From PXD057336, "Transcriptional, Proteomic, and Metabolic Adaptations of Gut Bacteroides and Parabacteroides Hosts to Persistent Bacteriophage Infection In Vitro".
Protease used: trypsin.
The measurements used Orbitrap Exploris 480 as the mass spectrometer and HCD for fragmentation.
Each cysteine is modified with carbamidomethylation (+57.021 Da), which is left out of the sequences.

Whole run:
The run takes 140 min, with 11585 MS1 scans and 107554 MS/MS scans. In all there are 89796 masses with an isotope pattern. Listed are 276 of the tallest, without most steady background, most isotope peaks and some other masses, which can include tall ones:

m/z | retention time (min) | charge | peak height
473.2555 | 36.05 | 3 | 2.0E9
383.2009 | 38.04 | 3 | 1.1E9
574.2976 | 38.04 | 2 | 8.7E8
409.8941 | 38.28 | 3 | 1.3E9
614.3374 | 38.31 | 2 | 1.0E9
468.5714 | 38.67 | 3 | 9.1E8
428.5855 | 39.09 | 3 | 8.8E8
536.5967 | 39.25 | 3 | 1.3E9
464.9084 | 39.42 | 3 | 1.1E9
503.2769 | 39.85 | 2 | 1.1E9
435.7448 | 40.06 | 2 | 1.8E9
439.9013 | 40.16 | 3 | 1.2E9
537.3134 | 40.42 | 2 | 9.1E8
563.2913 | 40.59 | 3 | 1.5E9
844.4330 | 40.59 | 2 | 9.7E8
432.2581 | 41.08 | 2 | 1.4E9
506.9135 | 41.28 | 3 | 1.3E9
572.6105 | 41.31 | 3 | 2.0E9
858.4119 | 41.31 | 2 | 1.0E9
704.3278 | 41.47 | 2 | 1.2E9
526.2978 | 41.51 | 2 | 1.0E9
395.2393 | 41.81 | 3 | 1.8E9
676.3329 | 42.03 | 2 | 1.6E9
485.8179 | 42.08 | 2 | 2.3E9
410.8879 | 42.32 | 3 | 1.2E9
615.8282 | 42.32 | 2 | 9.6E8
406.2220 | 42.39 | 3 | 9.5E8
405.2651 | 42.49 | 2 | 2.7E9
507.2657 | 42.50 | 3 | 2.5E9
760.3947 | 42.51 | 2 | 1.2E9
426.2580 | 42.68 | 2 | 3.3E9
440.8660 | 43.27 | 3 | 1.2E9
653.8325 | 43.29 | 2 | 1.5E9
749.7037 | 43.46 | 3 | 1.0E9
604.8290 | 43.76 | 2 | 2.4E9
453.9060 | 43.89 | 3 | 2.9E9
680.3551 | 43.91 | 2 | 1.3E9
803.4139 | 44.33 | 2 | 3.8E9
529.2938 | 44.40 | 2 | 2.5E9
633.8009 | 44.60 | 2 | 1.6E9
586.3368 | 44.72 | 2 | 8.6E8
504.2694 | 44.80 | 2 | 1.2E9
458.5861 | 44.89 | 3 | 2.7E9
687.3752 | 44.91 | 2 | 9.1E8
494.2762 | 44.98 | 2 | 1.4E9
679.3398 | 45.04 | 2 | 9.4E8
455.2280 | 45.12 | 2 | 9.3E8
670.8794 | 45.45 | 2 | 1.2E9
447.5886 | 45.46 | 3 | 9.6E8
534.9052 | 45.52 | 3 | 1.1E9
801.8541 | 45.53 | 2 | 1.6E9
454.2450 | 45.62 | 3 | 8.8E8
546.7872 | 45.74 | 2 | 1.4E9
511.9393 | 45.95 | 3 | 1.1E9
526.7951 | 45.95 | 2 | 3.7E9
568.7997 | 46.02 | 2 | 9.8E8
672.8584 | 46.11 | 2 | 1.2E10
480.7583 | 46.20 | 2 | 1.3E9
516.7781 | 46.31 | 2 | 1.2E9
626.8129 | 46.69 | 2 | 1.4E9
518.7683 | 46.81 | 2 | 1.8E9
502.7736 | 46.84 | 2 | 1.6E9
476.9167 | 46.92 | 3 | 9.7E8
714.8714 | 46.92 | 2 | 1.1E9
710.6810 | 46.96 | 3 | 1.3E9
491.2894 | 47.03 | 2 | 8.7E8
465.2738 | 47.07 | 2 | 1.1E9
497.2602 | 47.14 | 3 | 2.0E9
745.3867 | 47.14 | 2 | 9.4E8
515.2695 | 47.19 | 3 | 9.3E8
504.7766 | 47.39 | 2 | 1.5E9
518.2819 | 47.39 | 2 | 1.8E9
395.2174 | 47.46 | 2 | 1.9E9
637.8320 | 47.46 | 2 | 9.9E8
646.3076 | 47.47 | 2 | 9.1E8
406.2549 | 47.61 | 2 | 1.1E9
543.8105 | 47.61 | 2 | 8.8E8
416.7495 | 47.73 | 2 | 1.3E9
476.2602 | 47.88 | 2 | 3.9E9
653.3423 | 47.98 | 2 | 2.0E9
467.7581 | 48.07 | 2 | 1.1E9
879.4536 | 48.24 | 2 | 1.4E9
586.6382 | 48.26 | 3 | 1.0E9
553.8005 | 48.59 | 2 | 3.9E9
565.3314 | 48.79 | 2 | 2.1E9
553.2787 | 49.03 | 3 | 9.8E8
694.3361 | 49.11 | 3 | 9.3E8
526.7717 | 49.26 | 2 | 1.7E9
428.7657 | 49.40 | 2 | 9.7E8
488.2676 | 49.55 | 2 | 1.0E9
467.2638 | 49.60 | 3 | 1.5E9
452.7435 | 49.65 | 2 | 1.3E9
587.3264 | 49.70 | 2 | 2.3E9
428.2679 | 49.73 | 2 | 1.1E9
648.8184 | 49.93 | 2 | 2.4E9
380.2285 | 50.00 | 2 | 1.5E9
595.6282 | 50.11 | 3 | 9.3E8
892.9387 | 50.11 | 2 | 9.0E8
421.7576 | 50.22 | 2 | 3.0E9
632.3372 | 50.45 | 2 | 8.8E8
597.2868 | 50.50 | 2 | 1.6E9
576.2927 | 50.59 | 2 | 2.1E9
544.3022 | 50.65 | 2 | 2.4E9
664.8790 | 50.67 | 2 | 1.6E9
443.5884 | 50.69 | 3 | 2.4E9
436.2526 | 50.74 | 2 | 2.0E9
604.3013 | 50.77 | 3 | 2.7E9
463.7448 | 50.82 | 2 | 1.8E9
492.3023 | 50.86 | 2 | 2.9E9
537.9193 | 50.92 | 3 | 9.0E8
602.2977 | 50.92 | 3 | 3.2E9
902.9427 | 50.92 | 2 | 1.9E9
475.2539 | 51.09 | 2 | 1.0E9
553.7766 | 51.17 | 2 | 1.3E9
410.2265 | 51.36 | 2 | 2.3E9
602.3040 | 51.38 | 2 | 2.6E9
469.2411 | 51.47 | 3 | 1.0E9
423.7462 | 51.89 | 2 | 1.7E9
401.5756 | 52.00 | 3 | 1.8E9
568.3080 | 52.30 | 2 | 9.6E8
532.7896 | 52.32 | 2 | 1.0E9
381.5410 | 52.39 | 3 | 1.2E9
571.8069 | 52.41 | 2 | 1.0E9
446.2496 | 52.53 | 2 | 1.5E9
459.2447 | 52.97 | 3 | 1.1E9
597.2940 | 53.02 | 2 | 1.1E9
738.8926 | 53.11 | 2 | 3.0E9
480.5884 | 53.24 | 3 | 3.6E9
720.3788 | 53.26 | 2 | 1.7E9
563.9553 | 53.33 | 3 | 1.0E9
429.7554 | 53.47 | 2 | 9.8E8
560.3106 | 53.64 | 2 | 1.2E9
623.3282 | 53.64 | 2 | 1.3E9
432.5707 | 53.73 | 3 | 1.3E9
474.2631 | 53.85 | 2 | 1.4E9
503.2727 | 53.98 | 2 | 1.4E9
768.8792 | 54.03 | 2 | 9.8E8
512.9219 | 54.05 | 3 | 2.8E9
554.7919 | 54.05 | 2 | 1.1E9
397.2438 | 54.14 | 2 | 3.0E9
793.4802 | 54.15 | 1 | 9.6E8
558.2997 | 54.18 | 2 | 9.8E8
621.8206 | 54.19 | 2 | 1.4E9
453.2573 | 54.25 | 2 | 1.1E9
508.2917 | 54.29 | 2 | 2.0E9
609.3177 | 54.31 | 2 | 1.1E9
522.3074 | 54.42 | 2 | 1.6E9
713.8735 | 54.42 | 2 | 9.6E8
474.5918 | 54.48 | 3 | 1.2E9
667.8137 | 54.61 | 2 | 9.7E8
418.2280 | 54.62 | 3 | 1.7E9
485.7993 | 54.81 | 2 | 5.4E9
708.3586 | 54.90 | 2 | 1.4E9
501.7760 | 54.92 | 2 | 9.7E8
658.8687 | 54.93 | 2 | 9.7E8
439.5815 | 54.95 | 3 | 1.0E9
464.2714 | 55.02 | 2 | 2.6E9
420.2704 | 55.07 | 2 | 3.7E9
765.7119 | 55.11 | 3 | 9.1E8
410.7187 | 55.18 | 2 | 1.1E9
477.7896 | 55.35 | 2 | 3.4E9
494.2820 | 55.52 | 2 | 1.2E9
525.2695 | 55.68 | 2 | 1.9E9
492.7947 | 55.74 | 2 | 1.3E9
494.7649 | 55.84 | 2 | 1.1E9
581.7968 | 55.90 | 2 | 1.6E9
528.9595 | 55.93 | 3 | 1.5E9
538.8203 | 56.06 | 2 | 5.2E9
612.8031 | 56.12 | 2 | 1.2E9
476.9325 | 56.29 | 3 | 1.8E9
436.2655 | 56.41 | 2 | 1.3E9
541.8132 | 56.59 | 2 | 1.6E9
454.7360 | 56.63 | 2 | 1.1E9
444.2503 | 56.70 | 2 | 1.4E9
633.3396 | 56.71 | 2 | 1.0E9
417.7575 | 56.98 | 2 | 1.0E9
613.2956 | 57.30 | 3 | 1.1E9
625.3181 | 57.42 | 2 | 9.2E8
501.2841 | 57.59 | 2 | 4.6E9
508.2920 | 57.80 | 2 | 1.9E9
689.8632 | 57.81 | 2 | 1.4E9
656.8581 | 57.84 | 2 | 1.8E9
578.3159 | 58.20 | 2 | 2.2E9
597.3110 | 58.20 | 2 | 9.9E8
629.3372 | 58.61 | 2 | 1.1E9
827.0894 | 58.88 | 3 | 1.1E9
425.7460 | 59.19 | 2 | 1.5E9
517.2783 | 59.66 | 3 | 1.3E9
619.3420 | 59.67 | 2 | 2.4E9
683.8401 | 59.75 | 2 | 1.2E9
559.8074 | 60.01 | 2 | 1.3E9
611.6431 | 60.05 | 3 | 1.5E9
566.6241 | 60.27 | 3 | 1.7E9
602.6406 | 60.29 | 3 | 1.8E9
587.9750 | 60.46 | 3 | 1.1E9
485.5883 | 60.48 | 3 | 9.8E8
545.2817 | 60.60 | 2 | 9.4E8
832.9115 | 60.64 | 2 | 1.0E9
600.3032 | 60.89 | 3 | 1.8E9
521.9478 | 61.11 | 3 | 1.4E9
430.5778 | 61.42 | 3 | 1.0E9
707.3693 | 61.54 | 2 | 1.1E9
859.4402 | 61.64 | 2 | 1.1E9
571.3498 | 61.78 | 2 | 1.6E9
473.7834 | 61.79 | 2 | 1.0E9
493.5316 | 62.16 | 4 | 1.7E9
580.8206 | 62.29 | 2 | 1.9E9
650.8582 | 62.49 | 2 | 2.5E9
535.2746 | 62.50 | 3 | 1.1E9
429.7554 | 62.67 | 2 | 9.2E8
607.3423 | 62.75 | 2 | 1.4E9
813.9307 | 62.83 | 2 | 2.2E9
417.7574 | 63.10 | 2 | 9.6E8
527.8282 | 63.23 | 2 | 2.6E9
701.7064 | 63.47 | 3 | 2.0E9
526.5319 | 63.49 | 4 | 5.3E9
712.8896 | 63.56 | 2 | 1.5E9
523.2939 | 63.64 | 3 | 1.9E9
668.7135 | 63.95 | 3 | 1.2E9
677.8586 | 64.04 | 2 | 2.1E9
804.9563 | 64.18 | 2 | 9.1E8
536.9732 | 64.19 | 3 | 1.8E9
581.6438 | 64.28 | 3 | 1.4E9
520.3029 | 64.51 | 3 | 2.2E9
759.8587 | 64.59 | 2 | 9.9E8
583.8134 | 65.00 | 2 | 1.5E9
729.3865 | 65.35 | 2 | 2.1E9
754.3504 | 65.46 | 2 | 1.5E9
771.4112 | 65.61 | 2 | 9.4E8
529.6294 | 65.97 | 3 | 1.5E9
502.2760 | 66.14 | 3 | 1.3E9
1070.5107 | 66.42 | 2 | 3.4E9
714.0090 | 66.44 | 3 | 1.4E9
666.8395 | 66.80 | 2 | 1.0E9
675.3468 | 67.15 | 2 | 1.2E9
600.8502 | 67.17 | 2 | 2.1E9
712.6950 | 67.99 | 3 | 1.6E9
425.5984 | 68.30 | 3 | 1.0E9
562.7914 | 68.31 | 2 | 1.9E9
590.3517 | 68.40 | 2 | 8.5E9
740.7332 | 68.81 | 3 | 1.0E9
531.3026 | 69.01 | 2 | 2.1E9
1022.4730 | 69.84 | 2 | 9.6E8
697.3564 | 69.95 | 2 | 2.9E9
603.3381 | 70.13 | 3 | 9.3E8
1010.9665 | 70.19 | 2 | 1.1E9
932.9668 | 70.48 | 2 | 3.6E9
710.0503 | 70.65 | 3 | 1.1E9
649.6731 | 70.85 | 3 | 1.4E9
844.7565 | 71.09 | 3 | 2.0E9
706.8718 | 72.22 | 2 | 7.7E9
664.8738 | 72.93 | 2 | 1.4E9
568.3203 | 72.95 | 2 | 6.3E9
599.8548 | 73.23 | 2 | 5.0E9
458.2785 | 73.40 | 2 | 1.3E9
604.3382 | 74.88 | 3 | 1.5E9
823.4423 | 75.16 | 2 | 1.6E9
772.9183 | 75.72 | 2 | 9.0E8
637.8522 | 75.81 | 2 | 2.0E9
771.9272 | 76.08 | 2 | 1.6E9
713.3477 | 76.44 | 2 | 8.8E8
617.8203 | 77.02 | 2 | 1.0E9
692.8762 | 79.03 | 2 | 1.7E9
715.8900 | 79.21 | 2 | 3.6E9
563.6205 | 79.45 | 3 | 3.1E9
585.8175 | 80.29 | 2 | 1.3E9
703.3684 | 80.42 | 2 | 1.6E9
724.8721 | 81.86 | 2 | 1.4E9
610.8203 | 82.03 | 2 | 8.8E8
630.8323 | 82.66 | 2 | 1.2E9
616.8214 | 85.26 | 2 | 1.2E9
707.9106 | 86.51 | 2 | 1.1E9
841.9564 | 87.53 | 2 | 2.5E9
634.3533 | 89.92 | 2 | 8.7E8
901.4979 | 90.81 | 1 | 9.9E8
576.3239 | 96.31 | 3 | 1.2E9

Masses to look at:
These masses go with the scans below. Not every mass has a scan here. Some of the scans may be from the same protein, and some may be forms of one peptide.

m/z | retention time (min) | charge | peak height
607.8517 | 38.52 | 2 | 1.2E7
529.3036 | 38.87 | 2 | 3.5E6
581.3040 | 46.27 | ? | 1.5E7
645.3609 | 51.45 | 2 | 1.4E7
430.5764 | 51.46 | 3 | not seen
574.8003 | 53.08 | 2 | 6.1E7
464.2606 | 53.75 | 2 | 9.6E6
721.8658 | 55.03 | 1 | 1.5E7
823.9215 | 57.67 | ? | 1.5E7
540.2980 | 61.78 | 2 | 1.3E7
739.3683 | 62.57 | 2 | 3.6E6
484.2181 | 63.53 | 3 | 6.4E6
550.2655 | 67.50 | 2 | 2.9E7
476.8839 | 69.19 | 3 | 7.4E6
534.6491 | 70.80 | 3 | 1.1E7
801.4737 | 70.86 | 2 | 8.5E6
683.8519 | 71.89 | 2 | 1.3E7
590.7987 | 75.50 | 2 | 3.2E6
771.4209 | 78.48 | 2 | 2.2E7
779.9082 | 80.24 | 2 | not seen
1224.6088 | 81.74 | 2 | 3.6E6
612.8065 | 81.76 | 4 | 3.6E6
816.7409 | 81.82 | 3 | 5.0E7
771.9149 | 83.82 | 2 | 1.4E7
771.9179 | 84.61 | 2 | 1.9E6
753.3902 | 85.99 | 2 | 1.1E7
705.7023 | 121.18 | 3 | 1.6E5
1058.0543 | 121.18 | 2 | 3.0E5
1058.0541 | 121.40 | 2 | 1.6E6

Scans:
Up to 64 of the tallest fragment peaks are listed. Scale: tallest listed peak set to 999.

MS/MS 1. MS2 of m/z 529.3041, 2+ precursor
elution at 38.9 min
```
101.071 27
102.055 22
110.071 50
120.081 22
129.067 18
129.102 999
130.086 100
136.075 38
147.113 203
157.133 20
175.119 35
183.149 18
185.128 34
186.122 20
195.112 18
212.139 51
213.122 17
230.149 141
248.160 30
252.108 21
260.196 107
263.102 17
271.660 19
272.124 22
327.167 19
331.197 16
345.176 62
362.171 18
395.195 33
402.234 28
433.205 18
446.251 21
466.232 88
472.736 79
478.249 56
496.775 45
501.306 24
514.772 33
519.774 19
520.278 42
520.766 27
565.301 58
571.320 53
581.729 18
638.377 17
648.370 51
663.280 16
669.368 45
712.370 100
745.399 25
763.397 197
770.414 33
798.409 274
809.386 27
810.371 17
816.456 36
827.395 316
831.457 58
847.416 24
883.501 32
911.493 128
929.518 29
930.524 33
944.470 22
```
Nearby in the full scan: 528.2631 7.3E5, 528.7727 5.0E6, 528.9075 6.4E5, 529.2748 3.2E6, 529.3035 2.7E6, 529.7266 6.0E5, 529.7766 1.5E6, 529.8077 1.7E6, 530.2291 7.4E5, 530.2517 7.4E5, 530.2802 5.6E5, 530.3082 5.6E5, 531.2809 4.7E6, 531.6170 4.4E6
Candidate: GAIARAEELK
Probability correct: 75%
Other possibilities: none in contention
Identified fragments:
101.07: a2
102.06: imm. E
129.07: b2
129.10: y1-H2O
130.09: y1-NH3
147.11: y1
260.20: y2
669.37: b7
770.41: a8
798.41: b8
816.46: y7
883.50: a9
911.49: b9
Further peaks fit a co-eluting peptide: TKDFVAM(ox)TK/2 at m/z 528.77, with b2 230.15, y2 248.16, b3 345.18, y3 395.20, y4 466.23, y5 565.30, y6 712.37, b7 809.39, y7 827.40

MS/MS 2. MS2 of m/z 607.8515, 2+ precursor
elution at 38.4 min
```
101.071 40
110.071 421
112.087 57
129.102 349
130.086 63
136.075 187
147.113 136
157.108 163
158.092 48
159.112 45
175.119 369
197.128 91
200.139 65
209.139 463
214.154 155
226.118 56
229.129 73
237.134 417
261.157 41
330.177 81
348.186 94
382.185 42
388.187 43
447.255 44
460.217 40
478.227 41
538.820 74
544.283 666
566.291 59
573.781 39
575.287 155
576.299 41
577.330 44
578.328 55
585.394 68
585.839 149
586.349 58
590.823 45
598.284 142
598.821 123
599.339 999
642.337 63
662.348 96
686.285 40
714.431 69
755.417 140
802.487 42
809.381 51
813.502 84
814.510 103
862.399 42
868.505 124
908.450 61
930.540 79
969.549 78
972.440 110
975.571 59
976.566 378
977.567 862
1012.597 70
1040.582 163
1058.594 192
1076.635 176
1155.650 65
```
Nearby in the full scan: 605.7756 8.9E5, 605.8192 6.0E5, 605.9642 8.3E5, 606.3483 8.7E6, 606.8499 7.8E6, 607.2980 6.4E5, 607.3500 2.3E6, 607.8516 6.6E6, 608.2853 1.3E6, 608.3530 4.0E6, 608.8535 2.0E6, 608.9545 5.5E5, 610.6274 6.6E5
Candidate: RQQASAIITAR
Probability correct: 99%
Other possibilities: none in contention
Identified fragments:
101.07: imm. Q
112.09: imm. R-NH3
157.11: y1-H2O
158.09: y1-NH3
175.12: y1
229.13: y2-NH3
330.18: y3-NH3
599.34: p-NH3^2+
642.34: b6
755.42: b7
802.49: y8
868.51: b8
930.54: y9
969.55: b9
1012.60: a10
1040.58: b10
1058.59: y10

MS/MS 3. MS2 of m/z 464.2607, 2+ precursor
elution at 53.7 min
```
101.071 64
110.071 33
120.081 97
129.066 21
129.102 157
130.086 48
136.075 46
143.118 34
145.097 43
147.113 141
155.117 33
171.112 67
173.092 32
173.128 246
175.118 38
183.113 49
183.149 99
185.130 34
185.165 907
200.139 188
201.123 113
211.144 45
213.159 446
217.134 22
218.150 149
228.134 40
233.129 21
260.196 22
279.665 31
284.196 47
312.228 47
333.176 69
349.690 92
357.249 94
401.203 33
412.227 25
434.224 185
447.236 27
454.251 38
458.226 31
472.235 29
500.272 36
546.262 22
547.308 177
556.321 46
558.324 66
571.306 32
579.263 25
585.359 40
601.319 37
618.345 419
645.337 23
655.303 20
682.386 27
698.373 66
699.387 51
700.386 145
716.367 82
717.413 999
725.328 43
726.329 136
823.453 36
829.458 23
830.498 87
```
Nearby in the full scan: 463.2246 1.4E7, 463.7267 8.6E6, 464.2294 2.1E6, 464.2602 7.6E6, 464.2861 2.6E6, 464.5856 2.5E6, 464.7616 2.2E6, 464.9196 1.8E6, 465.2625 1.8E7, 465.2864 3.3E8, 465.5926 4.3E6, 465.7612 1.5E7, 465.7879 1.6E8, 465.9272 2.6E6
Candidate: NLDVEPIK
Probability correct: 90%
Other possibilities: none in contention
Identified fragments:
129.10: y1-H2O
130.09: y1-NH3
147.11: y1
200.14: a2
228.13: b2
260.20: y2
357.25: y3
585.36: y5
700.39: y6

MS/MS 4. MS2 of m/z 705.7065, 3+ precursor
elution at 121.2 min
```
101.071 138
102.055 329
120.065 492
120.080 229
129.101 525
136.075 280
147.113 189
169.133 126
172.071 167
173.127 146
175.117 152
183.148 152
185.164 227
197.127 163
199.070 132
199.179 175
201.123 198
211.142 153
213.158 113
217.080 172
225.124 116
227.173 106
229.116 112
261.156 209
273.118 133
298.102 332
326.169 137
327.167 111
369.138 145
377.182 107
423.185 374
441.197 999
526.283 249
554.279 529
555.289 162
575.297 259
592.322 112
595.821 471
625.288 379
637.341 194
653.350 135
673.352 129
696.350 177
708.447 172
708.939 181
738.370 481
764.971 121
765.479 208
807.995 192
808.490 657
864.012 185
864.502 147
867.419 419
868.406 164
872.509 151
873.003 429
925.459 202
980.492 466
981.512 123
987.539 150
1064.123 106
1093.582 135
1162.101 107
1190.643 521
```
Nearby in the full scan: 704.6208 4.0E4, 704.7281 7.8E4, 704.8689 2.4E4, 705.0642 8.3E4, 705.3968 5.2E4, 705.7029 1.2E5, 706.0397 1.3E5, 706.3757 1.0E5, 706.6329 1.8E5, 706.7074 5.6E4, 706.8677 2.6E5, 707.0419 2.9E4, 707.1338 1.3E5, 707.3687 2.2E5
Candidate: (pyro)-QLTDLVGNTPLLELSNYNK
Probability correct: 99%
Other possibilities: none in contention
Identified fragments:
101.07: imm. Q
102.06: imm. E
129.10: y1-H2O
136.08: imm. Y
147.11: y1
172.07: int(GN)
173.13: int(LS-CO)
183.15: int(PL-CO)
185.16: int(LV-CO)
197.13: a2
199.07: int(TD-H2O)
199.18: int(LL-CO)
201.12: int(LS)
211.14: int(PL)
213.16: int(LV)
217.08: int(TD)
225.12: b2
227.17: int(LL)
229.12: int(DL)
261.16: y2
273.12: int(GNT)
326.17: b3
423.19: b4-H2O
441.20: b4
526.28: a5
554.28: b5
595.82: y10^2+
625.29: y5
637.34: y11-H2O^2+
653.35: b6
738.37: y6
867.42: y7
925.46: b9
980.49: y8
1093.58: y9
1190.64: y10

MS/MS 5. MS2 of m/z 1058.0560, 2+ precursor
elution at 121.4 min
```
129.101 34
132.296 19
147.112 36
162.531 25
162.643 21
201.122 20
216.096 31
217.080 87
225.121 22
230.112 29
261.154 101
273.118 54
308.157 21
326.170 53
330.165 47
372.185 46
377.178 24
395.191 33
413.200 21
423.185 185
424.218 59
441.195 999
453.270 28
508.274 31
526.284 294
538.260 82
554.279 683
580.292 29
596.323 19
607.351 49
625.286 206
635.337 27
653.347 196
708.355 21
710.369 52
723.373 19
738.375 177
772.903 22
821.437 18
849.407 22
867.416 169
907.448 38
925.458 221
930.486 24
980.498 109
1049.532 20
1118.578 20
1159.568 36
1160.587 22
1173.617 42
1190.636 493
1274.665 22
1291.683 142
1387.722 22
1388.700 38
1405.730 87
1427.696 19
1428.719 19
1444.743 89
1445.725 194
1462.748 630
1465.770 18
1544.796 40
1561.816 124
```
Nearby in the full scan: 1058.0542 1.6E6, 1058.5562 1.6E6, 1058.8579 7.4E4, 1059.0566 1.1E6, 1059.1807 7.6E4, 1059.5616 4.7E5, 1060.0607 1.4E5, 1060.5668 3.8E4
Same neutral mass as scan 4, in a different charge state and at about the same time. The peaks in common include scan 4's b9, y1, y2, y5, y6, y7, y8 and y10.
Candidate: (pyro)-QLTDLVGNTPLLELSNYNK
Probability correct: 99%
Other possibilities: none in contention
Identified fragments:
129.10: y1-H2O
147.11: y1
201.12: int(LS)
216.10: int(NT)
217.08: int(TD)
225.12: b2
261.15: y2
273.12: int(GNT)
308.16: b3-H2O
326.17: b3
330.17: int(LTD)
372.19: int(VGNT)
413.20: a4
423.19: b4-H2O
424.22: y3
441.20: b4
453.27: int(PLLE)
526.28: a5
538.26: y4
554.28: b5
625.29: y5
635.34: b6-H2O
653.35: b6
710.37: b7
738.38: y6
772.90: y14-NH3^2+
849.41: y7-H2O
867.42: y7
907.45: b9-H2O
925.46: b9
980.50: y8
1049.53: p-NH3^2+
1173.62: y10-NH3
1190.64: y10
1274.67: y11-NH3
1291.68: y11
1387.72: y12-H2O
1388.70: y12-NH3
1405.73: y12
1444.74: y13-H2O
1445.73: y13-NH3
1462.75: y13
1544.80: y14-NH3
1561.82: y14

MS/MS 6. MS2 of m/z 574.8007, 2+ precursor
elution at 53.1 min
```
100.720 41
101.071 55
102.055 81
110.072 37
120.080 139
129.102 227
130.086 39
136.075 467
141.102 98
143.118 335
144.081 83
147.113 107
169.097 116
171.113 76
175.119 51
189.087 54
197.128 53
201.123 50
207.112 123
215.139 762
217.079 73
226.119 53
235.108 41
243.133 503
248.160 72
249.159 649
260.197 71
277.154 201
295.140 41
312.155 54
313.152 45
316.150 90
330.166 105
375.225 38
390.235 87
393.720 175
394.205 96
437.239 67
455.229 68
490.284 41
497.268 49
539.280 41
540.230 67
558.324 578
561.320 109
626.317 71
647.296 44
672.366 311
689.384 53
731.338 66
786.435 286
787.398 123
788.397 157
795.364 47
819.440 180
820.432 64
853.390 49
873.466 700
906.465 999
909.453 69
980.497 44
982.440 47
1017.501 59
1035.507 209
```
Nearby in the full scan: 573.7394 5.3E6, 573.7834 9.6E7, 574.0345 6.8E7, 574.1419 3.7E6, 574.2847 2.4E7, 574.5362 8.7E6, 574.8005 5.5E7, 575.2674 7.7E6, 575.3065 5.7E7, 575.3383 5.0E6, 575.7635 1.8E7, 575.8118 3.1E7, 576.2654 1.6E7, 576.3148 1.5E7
Candidate: LESFNPAGSVK
Probability correct: 90%
Other possibilities: IESFNPAGSVK (10%)
Leucine and isoleucine cannot be told apart here.
Identified fragments under the best match:
102.06: imm. E
120.08: imm. F
129.10: y1-H2O
130.09: y1-NH3
141.10: int(PA-CO)
147.11: y1
169.10: int(PA)
207.11: int(SF-CO)
215.14: a2
226.12: int(PAG)
235.11: int(SF)
243.13: b2
312.16: b3-H2O
313.15: int(PAGS)
330.17: b3
390.24: y4
558.32: y6
672.37: y7
819.44: y8
906.47: y9
1017.50: y10-H2O
1035.51: y10

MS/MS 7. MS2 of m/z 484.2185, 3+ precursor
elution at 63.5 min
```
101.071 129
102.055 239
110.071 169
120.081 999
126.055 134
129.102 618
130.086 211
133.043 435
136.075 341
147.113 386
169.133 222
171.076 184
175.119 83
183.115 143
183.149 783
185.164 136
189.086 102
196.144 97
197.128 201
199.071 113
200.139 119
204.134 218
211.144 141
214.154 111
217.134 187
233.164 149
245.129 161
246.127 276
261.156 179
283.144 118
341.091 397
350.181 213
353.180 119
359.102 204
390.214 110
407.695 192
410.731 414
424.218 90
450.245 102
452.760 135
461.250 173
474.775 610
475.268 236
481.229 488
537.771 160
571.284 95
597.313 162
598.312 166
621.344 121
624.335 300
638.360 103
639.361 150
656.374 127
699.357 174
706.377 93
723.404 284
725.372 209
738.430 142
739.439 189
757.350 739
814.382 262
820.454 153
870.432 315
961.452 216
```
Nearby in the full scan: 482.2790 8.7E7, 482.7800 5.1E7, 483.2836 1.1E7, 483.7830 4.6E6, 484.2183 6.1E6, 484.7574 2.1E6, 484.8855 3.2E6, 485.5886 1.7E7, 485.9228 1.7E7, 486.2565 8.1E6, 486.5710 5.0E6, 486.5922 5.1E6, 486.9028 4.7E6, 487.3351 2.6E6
Candidate: ESCLFDTHAWGK
Probability correct: 99%
Other possibilities: none in contention
Identified fragments:
102.06: a1
110.07: imm. H
120.08: imm. F
129.10: y1-H2O
130.09: y1-NH3
133.04: imm. C(cam)
147.11: y1
189.09: a2
199.07: b2-H2O
204.13: y2
350.18: y6^2+
359.10: b3-H2O
390.21: y3
407.70: y7^2+
461.25: y4
481.23: y8^2+
537.77: y9^2+
598.31: y5
699.36: y6
814.38: y7
961.45: y8

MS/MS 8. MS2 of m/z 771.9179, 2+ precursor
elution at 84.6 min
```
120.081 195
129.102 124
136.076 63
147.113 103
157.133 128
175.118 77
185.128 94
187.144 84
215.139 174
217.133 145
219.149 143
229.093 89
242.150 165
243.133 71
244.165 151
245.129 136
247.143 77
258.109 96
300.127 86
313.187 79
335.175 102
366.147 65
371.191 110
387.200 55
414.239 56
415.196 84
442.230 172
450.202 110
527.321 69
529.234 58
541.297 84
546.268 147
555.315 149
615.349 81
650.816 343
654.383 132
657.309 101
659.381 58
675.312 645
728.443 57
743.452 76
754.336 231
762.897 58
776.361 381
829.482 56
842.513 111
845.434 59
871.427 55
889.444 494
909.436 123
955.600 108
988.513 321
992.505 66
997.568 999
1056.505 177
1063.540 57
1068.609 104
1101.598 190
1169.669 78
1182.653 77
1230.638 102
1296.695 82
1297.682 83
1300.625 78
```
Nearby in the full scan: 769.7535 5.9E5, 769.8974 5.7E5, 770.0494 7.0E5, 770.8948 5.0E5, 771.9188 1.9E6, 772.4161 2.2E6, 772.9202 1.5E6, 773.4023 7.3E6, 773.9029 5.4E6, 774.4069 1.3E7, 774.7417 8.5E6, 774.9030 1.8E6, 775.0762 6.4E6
Candidate: ALGAELVLTPGADGMK
Probability correct: 90%
Other possibilities: none in contention
Identified fragments:
129.10: y1-H2O
147.11: y1
157.13: a2
185.13: b2
242.15: b3
258.11: int(GAE)
313.19: b4
335.18: y3
371.19: int(LGAE)
442.23: b5
450.20: y4
527.32: a6
555.32: b6
654.38: b7
657.31: y7-H2O
675.31: y7
776.36: y8
871.43: y9-H2O
889.44: y9
988.51: y10
1101.60: y11
1230.64: y12

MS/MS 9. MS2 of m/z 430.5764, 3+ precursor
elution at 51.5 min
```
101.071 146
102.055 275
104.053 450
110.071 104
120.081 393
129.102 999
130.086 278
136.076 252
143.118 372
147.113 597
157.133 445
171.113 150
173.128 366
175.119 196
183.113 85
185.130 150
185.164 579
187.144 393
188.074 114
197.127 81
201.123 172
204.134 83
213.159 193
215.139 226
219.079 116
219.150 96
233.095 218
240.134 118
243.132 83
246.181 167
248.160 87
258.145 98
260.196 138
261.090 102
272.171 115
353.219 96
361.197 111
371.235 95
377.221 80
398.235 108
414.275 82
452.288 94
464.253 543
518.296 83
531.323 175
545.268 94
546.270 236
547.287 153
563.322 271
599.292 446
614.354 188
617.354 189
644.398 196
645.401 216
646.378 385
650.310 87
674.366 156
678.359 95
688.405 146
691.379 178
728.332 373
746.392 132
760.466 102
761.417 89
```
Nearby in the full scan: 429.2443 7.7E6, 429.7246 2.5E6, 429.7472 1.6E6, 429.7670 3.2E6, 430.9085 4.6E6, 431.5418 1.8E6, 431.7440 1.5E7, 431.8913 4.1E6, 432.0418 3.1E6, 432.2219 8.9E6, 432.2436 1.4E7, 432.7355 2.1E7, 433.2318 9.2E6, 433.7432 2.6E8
Candidate: EKIVEGAVSMVK
Probability correct: 99%
Other possibilities: none in contention
Identified fragments:
102.06: a1
104.05: imm. M
129.10: y1-H2O
130.09: y1-NH3
147.11: y1
240.13: b2-H2O
246.18: y2
258.15: b2
353.22: b3-H2O
377.22: y3
452.29: b4-H2O
464.25: y4
563.32: y5
691.38: y7

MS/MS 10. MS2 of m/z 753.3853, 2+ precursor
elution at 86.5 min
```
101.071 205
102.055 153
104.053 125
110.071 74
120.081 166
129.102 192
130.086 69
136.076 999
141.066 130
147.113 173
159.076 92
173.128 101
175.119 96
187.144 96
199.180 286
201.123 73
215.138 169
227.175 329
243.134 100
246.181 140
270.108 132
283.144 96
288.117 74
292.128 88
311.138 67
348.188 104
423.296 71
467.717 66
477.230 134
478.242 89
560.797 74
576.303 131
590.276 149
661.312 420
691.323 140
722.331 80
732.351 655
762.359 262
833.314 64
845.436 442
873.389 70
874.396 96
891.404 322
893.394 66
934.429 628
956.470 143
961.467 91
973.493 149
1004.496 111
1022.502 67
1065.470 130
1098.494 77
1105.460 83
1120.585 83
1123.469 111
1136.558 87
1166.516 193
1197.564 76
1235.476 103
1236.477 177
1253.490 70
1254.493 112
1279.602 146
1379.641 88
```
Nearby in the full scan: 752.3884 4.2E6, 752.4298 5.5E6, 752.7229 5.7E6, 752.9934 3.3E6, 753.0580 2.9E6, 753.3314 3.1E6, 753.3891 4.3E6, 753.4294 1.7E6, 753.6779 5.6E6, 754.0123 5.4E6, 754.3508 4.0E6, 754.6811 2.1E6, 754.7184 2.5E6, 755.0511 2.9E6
Candidate: LILTMPDTMSVER
Probability correct: 85%
Other possibilities: none in contention
Identified fragments:
102.06: imm. E
104.05: imm. M
175.12: y1
199.18: a2
227.18: b2
423.30: b4-H2O
467.72: y8^2+
934.43: y8
1065.47: y9
1166.52: y10
1279.60: y11
Further peaks fit a co-eluting peptide: GTEFTGGMVGDAYQLAANDDVK/3 at m/z 753.68, with y1 147.11, b2 159.08, y2 246.18, b3 288.12, y5 590.28, y6 661.31, y7 732.35, y8 845.44, y9 973.49, b12 1123.47, y10 1136.56, y13 1379.64

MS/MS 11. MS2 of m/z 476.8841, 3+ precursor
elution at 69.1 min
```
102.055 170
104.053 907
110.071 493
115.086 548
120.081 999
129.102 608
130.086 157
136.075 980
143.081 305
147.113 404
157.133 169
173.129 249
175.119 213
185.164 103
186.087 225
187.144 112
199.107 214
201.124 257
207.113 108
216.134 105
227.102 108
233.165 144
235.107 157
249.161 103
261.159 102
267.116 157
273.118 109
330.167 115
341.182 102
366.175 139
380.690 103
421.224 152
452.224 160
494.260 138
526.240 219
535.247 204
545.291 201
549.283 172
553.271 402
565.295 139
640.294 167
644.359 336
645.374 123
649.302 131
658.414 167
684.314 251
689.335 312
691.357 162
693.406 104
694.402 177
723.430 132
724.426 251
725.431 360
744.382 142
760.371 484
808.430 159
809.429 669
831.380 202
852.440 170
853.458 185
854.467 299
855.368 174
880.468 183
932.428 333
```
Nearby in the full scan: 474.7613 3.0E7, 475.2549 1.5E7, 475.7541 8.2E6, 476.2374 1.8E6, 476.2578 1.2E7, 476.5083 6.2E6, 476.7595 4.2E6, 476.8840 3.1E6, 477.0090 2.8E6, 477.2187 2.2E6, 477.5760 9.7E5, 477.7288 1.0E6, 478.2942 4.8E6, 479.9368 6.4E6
Candidate: MDIHTFMTNYR
Probability correct: 99%
Other possibilities: none in contention
Identified fragments:
104.05: imm. M
110.07: imm. H
120.08: imm. F
136.08: imm. Y
175.12: y1
366.18: int(DIH)
452.22: y3
526.24: y8-H2O^2+
535.25: y8^2+
553.27: y4
640.29: y10-H2O^2+
649.30: y10^2+
684.31: y5
831.38: y6
932.43: y7
Further peaks fit a co-eluting peptide: SKSLEVIANSLAGFNHSK/4 at m/z 476.26, with y1 147.11, b2 216.13, b5 545.29, b6 644.36, y6 689.34, y7 760.37

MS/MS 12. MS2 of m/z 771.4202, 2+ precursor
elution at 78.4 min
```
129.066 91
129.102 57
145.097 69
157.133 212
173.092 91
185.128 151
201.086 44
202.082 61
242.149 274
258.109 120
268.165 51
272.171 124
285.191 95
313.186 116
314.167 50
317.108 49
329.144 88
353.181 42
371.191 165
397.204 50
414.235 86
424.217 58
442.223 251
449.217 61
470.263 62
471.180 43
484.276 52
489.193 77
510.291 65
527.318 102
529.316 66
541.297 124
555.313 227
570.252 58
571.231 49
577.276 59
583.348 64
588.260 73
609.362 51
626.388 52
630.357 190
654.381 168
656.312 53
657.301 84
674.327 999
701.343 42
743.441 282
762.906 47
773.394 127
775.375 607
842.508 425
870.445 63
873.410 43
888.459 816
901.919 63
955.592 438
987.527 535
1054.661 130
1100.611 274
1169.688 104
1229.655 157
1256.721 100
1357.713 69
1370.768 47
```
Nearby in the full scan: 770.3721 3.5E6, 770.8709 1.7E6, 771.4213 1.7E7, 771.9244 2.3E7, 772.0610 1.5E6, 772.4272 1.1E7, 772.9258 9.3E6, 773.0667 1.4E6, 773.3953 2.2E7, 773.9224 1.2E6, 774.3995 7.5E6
Candidate: ALGAELVLTPGANGMK
Probability correct: 99%
Other possibilities: none in contention
Identified fragments:
129.07: int(GA)
129.10: y1-H2O
157.13: a2
173.09: int(AE-CO)
185.13: b2
201.09: int(AE)
242.15: b3
258.11: int(GAE)
285.19: a4
313.19: b4
371.19: int(LGAE)
424.22: b5-H2O
449.22: y4
527.32: a6
555.31: b6
577.28: y6
626.39: a7
654.38: b7
657.30: y7-NH3
674.33: y7
762.91: p-NH3^2+
775.38: y8
870.45: y9-H2O
888.46: y9
987.53: y10
1100.61: y11
1229.66: y12
1357.71: y14

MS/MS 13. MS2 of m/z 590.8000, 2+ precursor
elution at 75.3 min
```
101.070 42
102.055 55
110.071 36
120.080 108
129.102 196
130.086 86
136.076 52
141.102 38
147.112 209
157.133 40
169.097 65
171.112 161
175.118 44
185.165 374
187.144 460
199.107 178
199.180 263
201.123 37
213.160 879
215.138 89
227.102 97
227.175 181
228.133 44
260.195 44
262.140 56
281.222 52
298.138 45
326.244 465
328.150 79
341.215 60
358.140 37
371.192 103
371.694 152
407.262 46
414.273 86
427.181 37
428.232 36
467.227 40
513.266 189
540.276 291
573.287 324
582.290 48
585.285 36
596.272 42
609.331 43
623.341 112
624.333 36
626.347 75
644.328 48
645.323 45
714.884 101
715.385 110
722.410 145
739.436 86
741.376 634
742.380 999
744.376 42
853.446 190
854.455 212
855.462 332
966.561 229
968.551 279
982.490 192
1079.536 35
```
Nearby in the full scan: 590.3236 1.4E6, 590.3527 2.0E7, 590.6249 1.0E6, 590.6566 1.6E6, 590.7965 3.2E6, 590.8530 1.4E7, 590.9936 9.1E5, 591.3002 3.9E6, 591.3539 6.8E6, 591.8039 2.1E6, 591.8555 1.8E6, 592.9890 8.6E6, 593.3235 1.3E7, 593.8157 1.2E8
Candidate: TPEMVTDFIK
Probability correct: 99%
Other possibilities: none in contention
Identified fragments:
102.06: imm. E
120.08: imm. F
129.10: y1-H2O
130.09: y1-NH3
147.11: y1
171.11: a2
199.11: b2
260.20: y2
328.15: b3
407.26: y3
540.28: y9^2+
582.29: p-NH3^2+
623.34: y5
722.41: y6
853.45: y7
982.49: y8
1079.54: y9
Further peaks fit a co-eluting peptide: VLILPAPAEEK/2 at m/z 590.35, with b2 213.16, b3 326.24, y5 573.29, y6 644.33, y7 741.38, y8 854.46

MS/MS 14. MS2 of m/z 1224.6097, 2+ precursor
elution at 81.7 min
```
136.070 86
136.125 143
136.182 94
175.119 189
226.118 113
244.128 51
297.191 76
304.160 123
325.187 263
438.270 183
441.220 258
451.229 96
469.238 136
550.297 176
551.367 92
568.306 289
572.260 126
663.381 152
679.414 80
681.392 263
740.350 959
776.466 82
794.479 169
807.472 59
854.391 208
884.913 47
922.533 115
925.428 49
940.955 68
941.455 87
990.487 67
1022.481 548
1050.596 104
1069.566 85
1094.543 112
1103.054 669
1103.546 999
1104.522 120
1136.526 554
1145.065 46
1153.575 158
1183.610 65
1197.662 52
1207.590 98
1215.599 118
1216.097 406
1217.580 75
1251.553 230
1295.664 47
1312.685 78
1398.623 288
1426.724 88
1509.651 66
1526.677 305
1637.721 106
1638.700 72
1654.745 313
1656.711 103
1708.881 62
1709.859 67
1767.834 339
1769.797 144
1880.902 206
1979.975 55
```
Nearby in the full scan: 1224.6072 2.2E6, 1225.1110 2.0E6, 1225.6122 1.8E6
Candidate: AATPGAVILQQFDNPANPAMHER
Probability correct: 99%
Other possibilities: none in contention
Identified fragments:
175.12: y1
226.12: b3-H2O
244.13: b3
304.16: y2
325.19: int(PGAV)
438.27: int(PGAVI)
441.22: y3
451.23: b6-H2O
469.24: b6
550.30: b7-H2O
568.31: b7
572.26: y4
663.38: b8-H2O
681.39: b8
740.35: y6
776.47: b9-H2O
794.48: b9
854.39: y7
922.53: b10
925.43: y8
940.96: y16^2+
941.46: y16^2+ iso1
990.49: y17^2+
1022.48: y9
1050.60: b11
1094.54: y20-NH3^2+
1103.05: y20^2+
1136.53: y10
1145.07: y21-NH3^2+
1153.58: y21^2+
1197.66: b12
1215.60: p-H2O^2+
1216.10: p-NH3^2+
1251.55: y11
1295.66: b13-NH3
1312.69: b13
1398.62: y12
1426.72: b14
1509.65: y13-NH3
1526.68: y13
1637.72: y14-NH3
1654.75: y14
1767.83: y15
1880.90: y16
1979.98: y17

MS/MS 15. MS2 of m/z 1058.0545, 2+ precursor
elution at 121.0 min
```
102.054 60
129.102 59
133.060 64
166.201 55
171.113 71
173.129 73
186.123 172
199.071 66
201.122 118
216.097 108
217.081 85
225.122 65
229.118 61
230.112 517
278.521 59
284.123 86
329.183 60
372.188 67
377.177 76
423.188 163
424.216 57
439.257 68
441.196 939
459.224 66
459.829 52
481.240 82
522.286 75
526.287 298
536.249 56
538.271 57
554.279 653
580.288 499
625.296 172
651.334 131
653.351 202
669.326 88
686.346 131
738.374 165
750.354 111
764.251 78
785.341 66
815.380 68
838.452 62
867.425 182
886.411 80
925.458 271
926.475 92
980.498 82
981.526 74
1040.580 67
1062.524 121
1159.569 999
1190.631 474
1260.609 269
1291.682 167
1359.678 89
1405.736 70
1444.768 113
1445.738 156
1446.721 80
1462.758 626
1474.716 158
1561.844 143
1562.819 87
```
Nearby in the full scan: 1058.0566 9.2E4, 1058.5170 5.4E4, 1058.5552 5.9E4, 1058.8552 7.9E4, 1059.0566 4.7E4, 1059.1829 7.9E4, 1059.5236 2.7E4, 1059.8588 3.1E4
Same precursor as scan 5 and at about the same time. Shared peaks include scan 5's y6, y7, y8, y10, y11, y12, y13 and y14.
Candidate: (pyro)-QLTDLVGNTPLLELSNYNK
Probability correct: 99%
Other possibilities: none in contention
Identified fragments:
102.05: imm. E
129.10: y1-H2O
173.13: int(LS-CO)
199.07: int(TD-H2O)
201.12: int(LS)
216.10: int(NT)
217.08: int(TD)
225.12: b2
229.12: int(DL)
372.19: int(VGNT)
423.19: b4-H2O
424.22: y3
441.20: b4
526.29: a5
538.27: y4
554.28: b5
625.30: y5
653.35: b6
738.37: y6
867.43: y7
925.46: b9
980.50: y8
1190.63: y10
1291.68: y11
1405.74: y12
1445.74: y13-NH3
1462.76: y13
1561.84: y14
Further peaks fit a co-eluting peptide: QATSAQVEANASQNVSIDVTPPANVEAGNYK/3 at m/z 1058.52, with y4 481.24, b7 686.35, b8 815.38, y11 1159.57, y12 1260.61, y13 1359.68, y14 1474.72

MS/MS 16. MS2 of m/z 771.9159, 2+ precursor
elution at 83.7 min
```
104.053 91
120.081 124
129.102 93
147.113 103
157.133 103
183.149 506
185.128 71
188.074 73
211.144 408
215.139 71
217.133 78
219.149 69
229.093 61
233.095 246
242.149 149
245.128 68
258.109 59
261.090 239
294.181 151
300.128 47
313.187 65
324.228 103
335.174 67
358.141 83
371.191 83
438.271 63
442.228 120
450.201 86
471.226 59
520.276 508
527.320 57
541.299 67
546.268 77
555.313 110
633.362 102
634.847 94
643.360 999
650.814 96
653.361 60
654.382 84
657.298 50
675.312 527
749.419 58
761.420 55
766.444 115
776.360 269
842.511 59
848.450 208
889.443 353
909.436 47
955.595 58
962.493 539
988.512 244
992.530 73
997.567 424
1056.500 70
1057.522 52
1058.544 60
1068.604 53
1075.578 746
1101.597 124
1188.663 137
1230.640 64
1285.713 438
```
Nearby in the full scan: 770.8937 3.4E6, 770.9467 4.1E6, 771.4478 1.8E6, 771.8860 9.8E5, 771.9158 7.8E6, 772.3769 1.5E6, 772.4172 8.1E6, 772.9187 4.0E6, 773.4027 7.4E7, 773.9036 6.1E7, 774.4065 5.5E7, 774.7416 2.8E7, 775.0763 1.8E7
Same precursor as scan 8. Recurring here: scan 8's y3, y4, y7, y8, y9, y10, y11 and y12.
Candidate: ALGAELVLTPGADGMK
Probability correct: 99%
Other possibilities: none in contention
Identified fragments:
104.05: imm. M
129.10: y1-H2O
147.11: y1
157.13: a2
185.13: b2
242.15: b3
258.11: int(GAE)
313.19: b4
335.17: y3
371.19: int(LGAE)
442.23: b5
450.20: y4
527.32: a6
555.31: b6
654.38: b7
657.30: y7-H2O
675.31: y7
776.36: y8
889.44: y9
988.51: y10
1101.60: y11
1230.64: y12

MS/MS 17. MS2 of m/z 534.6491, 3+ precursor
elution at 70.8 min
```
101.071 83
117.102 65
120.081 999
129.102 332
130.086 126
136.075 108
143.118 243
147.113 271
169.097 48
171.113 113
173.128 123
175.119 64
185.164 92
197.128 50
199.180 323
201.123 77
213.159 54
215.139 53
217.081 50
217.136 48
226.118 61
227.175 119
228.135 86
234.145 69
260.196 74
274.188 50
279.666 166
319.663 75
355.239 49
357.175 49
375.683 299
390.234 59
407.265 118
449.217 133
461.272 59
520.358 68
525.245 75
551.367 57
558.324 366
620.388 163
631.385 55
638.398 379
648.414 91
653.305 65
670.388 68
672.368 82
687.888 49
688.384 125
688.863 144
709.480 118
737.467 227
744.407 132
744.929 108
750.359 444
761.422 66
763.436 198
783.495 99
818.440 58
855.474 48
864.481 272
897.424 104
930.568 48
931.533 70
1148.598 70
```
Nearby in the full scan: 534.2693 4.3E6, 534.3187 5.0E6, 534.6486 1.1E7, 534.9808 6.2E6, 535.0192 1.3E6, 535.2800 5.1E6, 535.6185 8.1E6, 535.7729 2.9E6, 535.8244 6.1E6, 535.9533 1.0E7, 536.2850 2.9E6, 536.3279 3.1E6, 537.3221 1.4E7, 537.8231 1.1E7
Relative to scan 6, the neutral mass is about 453.34 Da heavier. Recurring here: that scan's y1, y4, y6 and y7. Shifted by that mass: scan 6's b3 to 783.50 (b7 here).
Candidate: LIVKLESFNPAGSVK
Probability correct: 90%
Other possibilities: LIVKIESFNPAGSVK (10%)
Leucine and isoleucine cannot be told apart here.
Identified fragments under the best match:
120.08: imm. F
129.10: y1-H2O
130.09: y1-NH3
147.11: y1
199.18: a2
226.12: int(PAG)
227.18: b2
279.67: y6^2+
390.23: y4
461.27: y5
558.32: y6
672.37: y7
688.38: y13^2+
744.93: y14^2+
783.50: b7
930.57: b8
1148.60: y11
Further peaks fit a co-eluting peptide: ILRPASVTDQIFIK/3 at m/z 534.32, with y2 260.20, y3 407.27, b5 551.37, b6 638.40, b7 737.47, y6 763.44, y7 864.48

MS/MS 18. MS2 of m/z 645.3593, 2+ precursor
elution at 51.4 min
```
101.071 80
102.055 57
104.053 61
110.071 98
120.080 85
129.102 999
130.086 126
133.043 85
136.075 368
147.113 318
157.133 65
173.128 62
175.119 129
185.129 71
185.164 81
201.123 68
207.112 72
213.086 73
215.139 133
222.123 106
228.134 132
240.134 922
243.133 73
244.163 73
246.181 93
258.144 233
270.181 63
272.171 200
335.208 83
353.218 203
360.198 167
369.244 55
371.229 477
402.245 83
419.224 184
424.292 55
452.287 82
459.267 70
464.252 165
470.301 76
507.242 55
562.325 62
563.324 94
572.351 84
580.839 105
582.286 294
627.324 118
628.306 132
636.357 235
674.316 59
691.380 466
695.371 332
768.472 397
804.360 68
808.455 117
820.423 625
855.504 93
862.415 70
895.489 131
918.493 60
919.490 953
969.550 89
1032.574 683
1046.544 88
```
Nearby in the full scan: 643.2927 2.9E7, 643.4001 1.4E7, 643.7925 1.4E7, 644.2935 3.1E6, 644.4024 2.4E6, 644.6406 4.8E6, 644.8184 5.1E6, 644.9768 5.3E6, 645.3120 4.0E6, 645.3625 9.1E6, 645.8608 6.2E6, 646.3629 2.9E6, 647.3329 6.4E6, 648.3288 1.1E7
The same neutral mass as scan 9, at another charge and at about the same time. The peaks in common include scan 9's b2, y1, y2, y4, y5 and y7.
Candidate: EKIVEGAVSMVK
Probability correct: 99%
Other possibilities: none in contention
Identified fragments:
102.06: a1
104.05: imm. M
129.10: y1-H2O
130.09: y1-NH3
147.11: y1
228.13: int(GAV)
240.13: b2-H2O
246.18: y2
258.14: b2
353.22: b3-H2O
360.20: y3-NH3
371.23: b3
452.29: b4-H2O
464.25: y4
470.30: b4
563.32: y5
580.84: y11^2+
636.36: p-H2O^2+
691.38: y7
808.46: b8-H2O
820.42: y8
895.49: b9-H2O
919.49: y9
1032.57: y10

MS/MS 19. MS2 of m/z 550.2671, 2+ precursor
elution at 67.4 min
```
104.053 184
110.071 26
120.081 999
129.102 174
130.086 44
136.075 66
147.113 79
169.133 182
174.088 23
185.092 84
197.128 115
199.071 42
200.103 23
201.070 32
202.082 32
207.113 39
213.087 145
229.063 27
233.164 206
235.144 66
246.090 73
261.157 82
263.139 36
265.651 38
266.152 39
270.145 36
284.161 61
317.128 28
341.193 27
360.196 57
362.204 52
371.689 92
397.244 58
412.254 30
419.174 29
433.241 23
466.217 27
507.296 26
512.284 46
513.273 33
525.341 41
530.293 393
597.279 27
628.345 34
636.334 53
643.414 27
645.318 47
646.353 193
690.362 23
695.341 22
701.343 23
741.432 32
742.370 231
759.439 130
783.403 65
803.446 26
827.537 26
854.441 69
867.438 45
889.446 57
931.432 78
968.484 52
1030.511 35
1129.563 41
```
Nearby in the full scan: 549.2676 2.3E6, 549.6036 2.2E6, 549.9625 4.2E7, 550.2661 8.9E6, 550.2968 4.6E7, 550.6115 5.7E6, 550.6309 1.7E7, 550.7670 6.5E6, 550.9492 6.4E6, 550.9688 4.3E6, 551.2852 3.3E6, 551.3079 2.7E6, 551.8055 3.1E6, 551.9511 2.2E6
Candidate: MNAFENFVK
Probability correct: 99%
Other possibilities: none in contention
Identified fragments:
104.05: imm. M
120.08: imm. F
129.10: y1-H2O
130.09: y1-NH3
147.11: y1
229.06: b2-NH3
246.09: b2
317.13: b3
507.30: y4
636.33: y5
783.40: y6
854.44: y7
968.48: y8
Further peaks fit a co-eluting peptide: SFKPSVIFPDPATNK/3 at m/z 549.96, with y2 261.16, y3 362.20, y4 433.24, y5 530.29, y6 645.32, b6 646.35, y7 742.37, b7 759.44, y8 889.45

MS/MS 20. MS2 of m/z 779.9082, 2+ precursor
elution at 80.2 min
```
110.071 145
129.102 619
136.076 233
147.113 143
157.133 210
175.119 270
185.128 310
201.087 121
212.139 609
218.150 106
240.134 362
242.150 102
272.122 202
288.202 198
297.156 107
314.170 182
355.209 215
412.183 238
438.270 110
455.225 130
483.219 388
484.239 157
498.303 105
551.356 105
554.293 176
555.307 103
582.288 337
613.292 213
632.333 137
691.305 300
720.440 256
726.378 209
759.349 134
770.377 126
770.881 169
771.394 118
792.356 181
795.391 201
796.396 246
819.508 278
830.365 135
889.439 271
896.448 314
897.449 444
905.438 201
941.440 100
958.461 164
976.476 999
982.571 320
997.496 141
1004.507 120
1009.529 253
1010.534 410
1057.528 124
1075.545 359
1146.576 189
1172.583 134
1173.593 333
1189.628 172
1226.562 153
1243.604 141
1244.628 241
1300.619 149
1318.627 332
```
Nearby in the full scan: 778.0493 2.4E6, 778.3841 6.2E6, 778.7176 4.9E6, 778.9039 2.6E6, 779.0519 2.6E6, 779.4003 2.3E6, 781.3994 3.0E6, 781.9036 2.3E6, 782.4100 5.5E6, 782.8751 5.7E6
Compared with scan 8, the neutral mass is about 15.98 Da heavier. The peaks in common include scan 8's b2, b3, b6 and y1. Shifted by that mass: that scan's y7 to 691.31, y8 to 792.36, y9 to 905.44, y10 to 1004.51.
Candidate: ALGAELVLTPGADGM(ox)K
Probability correct: 90%
Other possibilities: none in contention
Identified fragments:
129.10: y1-H2O
147.11: y1
157.13: a2
185.13: b2
242.15: b3
555.31: b6
691.31: y7
771.39: p-NH3^2+
792.36: y8
905.44: y9
1004.51: y10
Further peaks fit a co-eluting peptide: IAEAYLTYAEASVR/2 at m/z 778.90, with y1 175.12, b3 314.17, y6 632.33, y8 896.45, y9 1009.53

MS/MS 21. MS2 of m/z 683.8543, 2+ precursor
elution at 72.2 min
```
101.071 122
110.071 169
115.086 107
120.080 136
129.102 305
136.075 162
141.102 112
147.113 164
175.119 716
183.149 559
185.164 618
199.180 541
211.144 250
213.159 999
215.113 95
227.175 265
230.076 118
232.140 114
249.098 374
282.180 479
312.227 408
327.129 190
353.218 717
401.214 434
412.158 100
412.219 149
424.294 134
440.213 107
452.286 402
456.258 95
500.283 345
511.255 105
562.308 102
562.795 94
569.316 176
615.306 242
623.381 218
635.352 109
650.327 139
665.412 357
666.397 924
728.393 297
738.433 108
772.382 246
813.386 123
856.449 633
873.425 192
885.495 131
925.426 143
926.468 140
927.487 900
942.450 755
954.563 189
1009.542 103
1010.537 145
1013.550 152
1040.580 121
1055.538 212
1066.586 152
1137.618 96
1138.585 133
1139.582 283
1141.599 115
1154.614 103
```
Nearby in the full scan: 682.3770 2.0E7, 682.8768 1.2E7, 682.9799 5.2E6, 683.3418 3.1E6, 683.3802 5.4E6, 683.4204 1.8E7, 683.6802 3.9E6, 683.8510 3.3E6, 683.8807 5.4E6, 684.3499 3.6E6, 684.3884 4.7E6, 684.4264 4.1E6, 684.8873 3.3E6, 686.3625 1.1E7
Candidate: DGGPIAQLDVPER
Probability correct: 99%
Other possibilities: none in contention
Identified fragments:
101.07: imm. Q
175.12: y1
230.08: b3
282.18: int(PIA)
327.13: b4
401.21: y3
412.22: a5
440.21: b5
500.28: y4
511.26: b6
569.32: y10^2+
615.31: y5
728.39: y6
856.45: y7
927.49: y8
1040.58: y9
1137.62: y10

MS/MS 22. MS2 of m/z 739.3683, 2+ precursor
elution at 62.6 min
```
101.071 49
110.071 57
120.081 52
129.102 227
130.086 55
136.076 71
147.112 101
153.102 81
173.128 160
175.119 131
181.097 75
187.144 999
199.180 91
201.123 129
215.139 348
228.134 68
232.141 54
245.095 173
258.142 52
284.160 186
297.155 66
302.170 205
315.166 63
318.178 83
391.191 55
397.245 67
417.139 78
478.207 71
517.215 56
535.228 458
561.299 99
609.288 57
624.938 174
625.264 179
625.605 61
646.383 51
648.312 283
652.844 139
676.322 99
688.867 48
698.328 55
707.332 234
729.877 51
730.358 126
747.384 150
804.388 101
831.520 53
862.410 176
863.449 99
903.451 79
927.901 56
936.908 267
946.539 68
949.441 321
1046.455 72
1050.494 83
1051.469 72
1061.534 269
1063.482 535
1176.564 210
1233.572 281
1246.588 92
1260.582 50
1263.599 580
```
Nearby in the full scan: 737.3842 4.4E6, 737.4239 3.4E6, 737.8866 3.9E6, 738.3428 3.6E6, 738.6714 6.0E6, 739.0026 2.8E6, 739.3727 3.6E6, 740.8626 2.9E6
Candidate: TISLNSDVIGCGGGK
Probability correct: 99%
Other possibilities: none in contention
Identified fragments:
129.10: y1-H2O
130.09: y1-NH3
147.11: y1
173.13: int(IS-CO)
187.14: a2
201.12: int(IS)
215.14: b2
228.13: int(LN)
284.16: b3-H2O
297.16: int(SLN-H2O)
302.17: b3
315.17: int(SLN)
318.18: y4
397.25: b4-H2O
478.21: y5
535.23: y6
648.31: y7
730.36: p-H2O^2+
747.38: y8
862.41: y9
949.44: y10
1046.46: y11-NH3
1063.48: y11
1176.56: y12
1263.60: y13

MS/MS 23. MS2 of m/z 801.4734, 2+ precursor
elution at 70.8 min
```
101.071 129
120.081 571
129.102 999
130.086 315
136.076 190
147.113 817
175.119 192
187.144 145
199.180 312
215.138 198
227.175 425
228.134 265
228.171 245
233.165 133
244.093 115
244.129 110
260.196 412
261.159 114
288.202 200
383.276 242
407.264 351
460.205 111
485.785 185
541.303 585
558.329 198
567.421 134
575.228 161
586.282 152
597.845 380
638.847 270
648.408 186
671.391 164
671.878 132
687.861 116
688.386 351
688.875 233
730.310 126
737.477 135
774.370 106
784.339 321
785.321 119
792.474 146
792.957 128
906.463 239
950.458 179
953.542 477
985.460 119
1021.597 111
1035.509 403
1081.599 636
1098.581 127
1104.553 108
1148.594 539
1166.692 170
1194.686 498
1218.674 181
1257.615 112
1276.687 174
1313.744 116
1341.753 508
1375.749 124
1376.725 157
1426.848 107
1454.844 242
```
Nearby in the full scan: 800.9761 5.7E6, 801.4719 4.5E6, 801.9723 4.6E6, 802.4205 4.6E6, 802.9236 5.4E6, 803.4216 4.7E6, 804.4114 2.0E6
Same neutral mass as scan 17, at another charge and at about the same time. Shared peaks include that scan's b2, y1, y6, y11 and y13^2+.
Candidate: LIVKLESFNPAGSVK
Probability correct: 80%
Other possibilities: LIVKIESFNPAGSVK (10%)
Leucine and isoleucine cannot be told apart here.
Identified fragments under the best match:
120.08: imm. F
129.10: y1-H2O
130.09: y1-NH3
147.11: y1
199.18: a2
227.18: b2
228.17: y2-H2O
244.13: int(GSV)
558.33: y6
567.42: b5
597.85: b11-H2O^2+
638.85: y12^2+
688.39: y13^2+
792.96: p-NH3^2+
906.46: y9
1035.51: y10
1148.59: y11
1194.69: b11-H2O
1276.69: y12
1375.75: y13
Further peaks fit a co-eluting peptide: ILRPASVTDQIFIK/2 at m/z 800.97, with y2 260.20, b3 383.28, y3 407.26, y5 648.41, b9 953.54, b10 1081.60, y11 1218.67, b12 1341.75

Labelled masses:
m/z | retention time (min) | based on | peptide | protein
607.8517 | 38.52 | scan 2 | RQQASAIITAR | SPFH domain / Band 7 family protein (A0A6N2WD99)
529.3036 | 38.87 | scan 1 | GAIARAEELK (uncertain) | cysK, if the peptide is right
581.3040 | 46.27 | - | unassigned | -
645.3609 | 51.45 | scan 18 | EKIVEGAVSMVK | SPFH domain / Band 7 family protein (A0A6N2WD99)
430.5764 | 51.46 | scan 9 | EKIVEGAVSMVK | SPFH domain / Band 7 family protein (A0A6N2WD99)
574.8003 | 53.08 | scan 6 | LESFNPAGSVK | cysK
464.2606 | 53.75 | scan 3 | NLDVEPIK | SPFH domain / Band 7 family protein (A0A6N2WD99)
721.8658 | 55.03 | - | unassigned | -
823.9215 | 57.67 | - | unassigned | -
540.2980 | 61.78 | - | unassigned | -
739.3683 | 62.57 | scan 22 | TISLNSDVIGCGGGK | DUF169 domain-containing protein (A0A412Y3U6)
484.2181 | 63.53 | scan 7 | ESCLFDTHAWGK | DUF169 domain-containing protein (A0A412Y3U6)
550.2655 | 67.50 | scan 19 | MNAFENFVK | SPFH domain / Band 7 family protein (A0A6N2WD99)
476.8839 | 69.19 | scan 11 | MDIHTFMTNYR | DUF169 domain-containing protein (A0A412Y3U6)
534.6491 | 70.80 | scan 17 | LIVKLESFNPAGSVK | cysK
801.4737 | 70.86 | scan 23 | LIVKLESFNPAGSVK (I or L uncertain) | cysK
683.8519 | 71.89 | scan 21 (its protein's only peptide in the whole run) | DGGPIAQLDVPER | DUF3037 domain-containing protein (A0A6N2RJW5) (rests on one peptide)
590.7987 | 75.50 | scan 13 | TPEMVTDFIK | DUF169 domain-containing protein (A0A412Y3U6)
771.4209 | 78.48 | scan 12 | ALGAELVLTPGANGMK | cysK
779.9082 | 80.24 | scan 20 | ALGAELVLTPGADGM(ox)K | cysK (or a close relative)
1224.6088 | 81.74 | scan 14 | AATPGAVILQQFDNPANPAMHER | cysK
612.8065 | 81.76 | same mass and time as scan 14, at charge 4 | AATPGAVILQQFDNPANPAMHER | cysK
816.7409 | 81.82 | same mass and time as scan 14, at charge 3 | AATPGAVILQQFDNPANPAMHER | cysK
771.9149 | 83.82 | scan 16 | ALGAELVLTPGADGMK | cysK (or a close relative)
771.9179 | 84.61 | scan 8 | ALGAELVLTPGADGMK | cysK (or a close relative)
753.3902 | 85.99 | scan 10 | LILTMPDTMSVER | cysK
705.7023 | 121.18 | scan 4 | (pyro)-QLTDLVGNTPLLELSNYNK | cysK
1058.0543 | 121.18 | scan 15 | (pyro)-QLTDLVGNTPLLELSNYNK | cysK
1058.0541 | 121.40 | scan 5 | (pyro)-QLTDLVGNTPLLELSNYNK | cysK

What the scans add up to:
- Scans 2, 3, 9, 18 and 19: 4 peptides of SPFH domain / Band 7 family protein (BILFYP9_03393, A0A6N2WD99, Bacteroides intestinalis). These scans cover residues 102-109, 167-175 and 250-272 of its 319 residues.
- Scans 4, 5, 6, 8, 10, 12, 14, 15, 16, 17, 20 and 23: 7 peptides of Cysteine synthase (cysK, A0A412P770, Bacteroides intestinalis). These scans cover residues 7-25, 33-47, 93-105, 111-126 and 137-159 of its 315 residues. 1 of the peptides could also come from a close relative. Scan 1 may belong here too.
- Scans 7, 11, 13 and 22: 4 peptides of DUF169 domain-containing protein (DWW10_15560, A0A412Y3U6, Bacteroides intestinalis). These scans cover residues 1-11, 53-67, 92-101 and 218-229 of its 242 residues.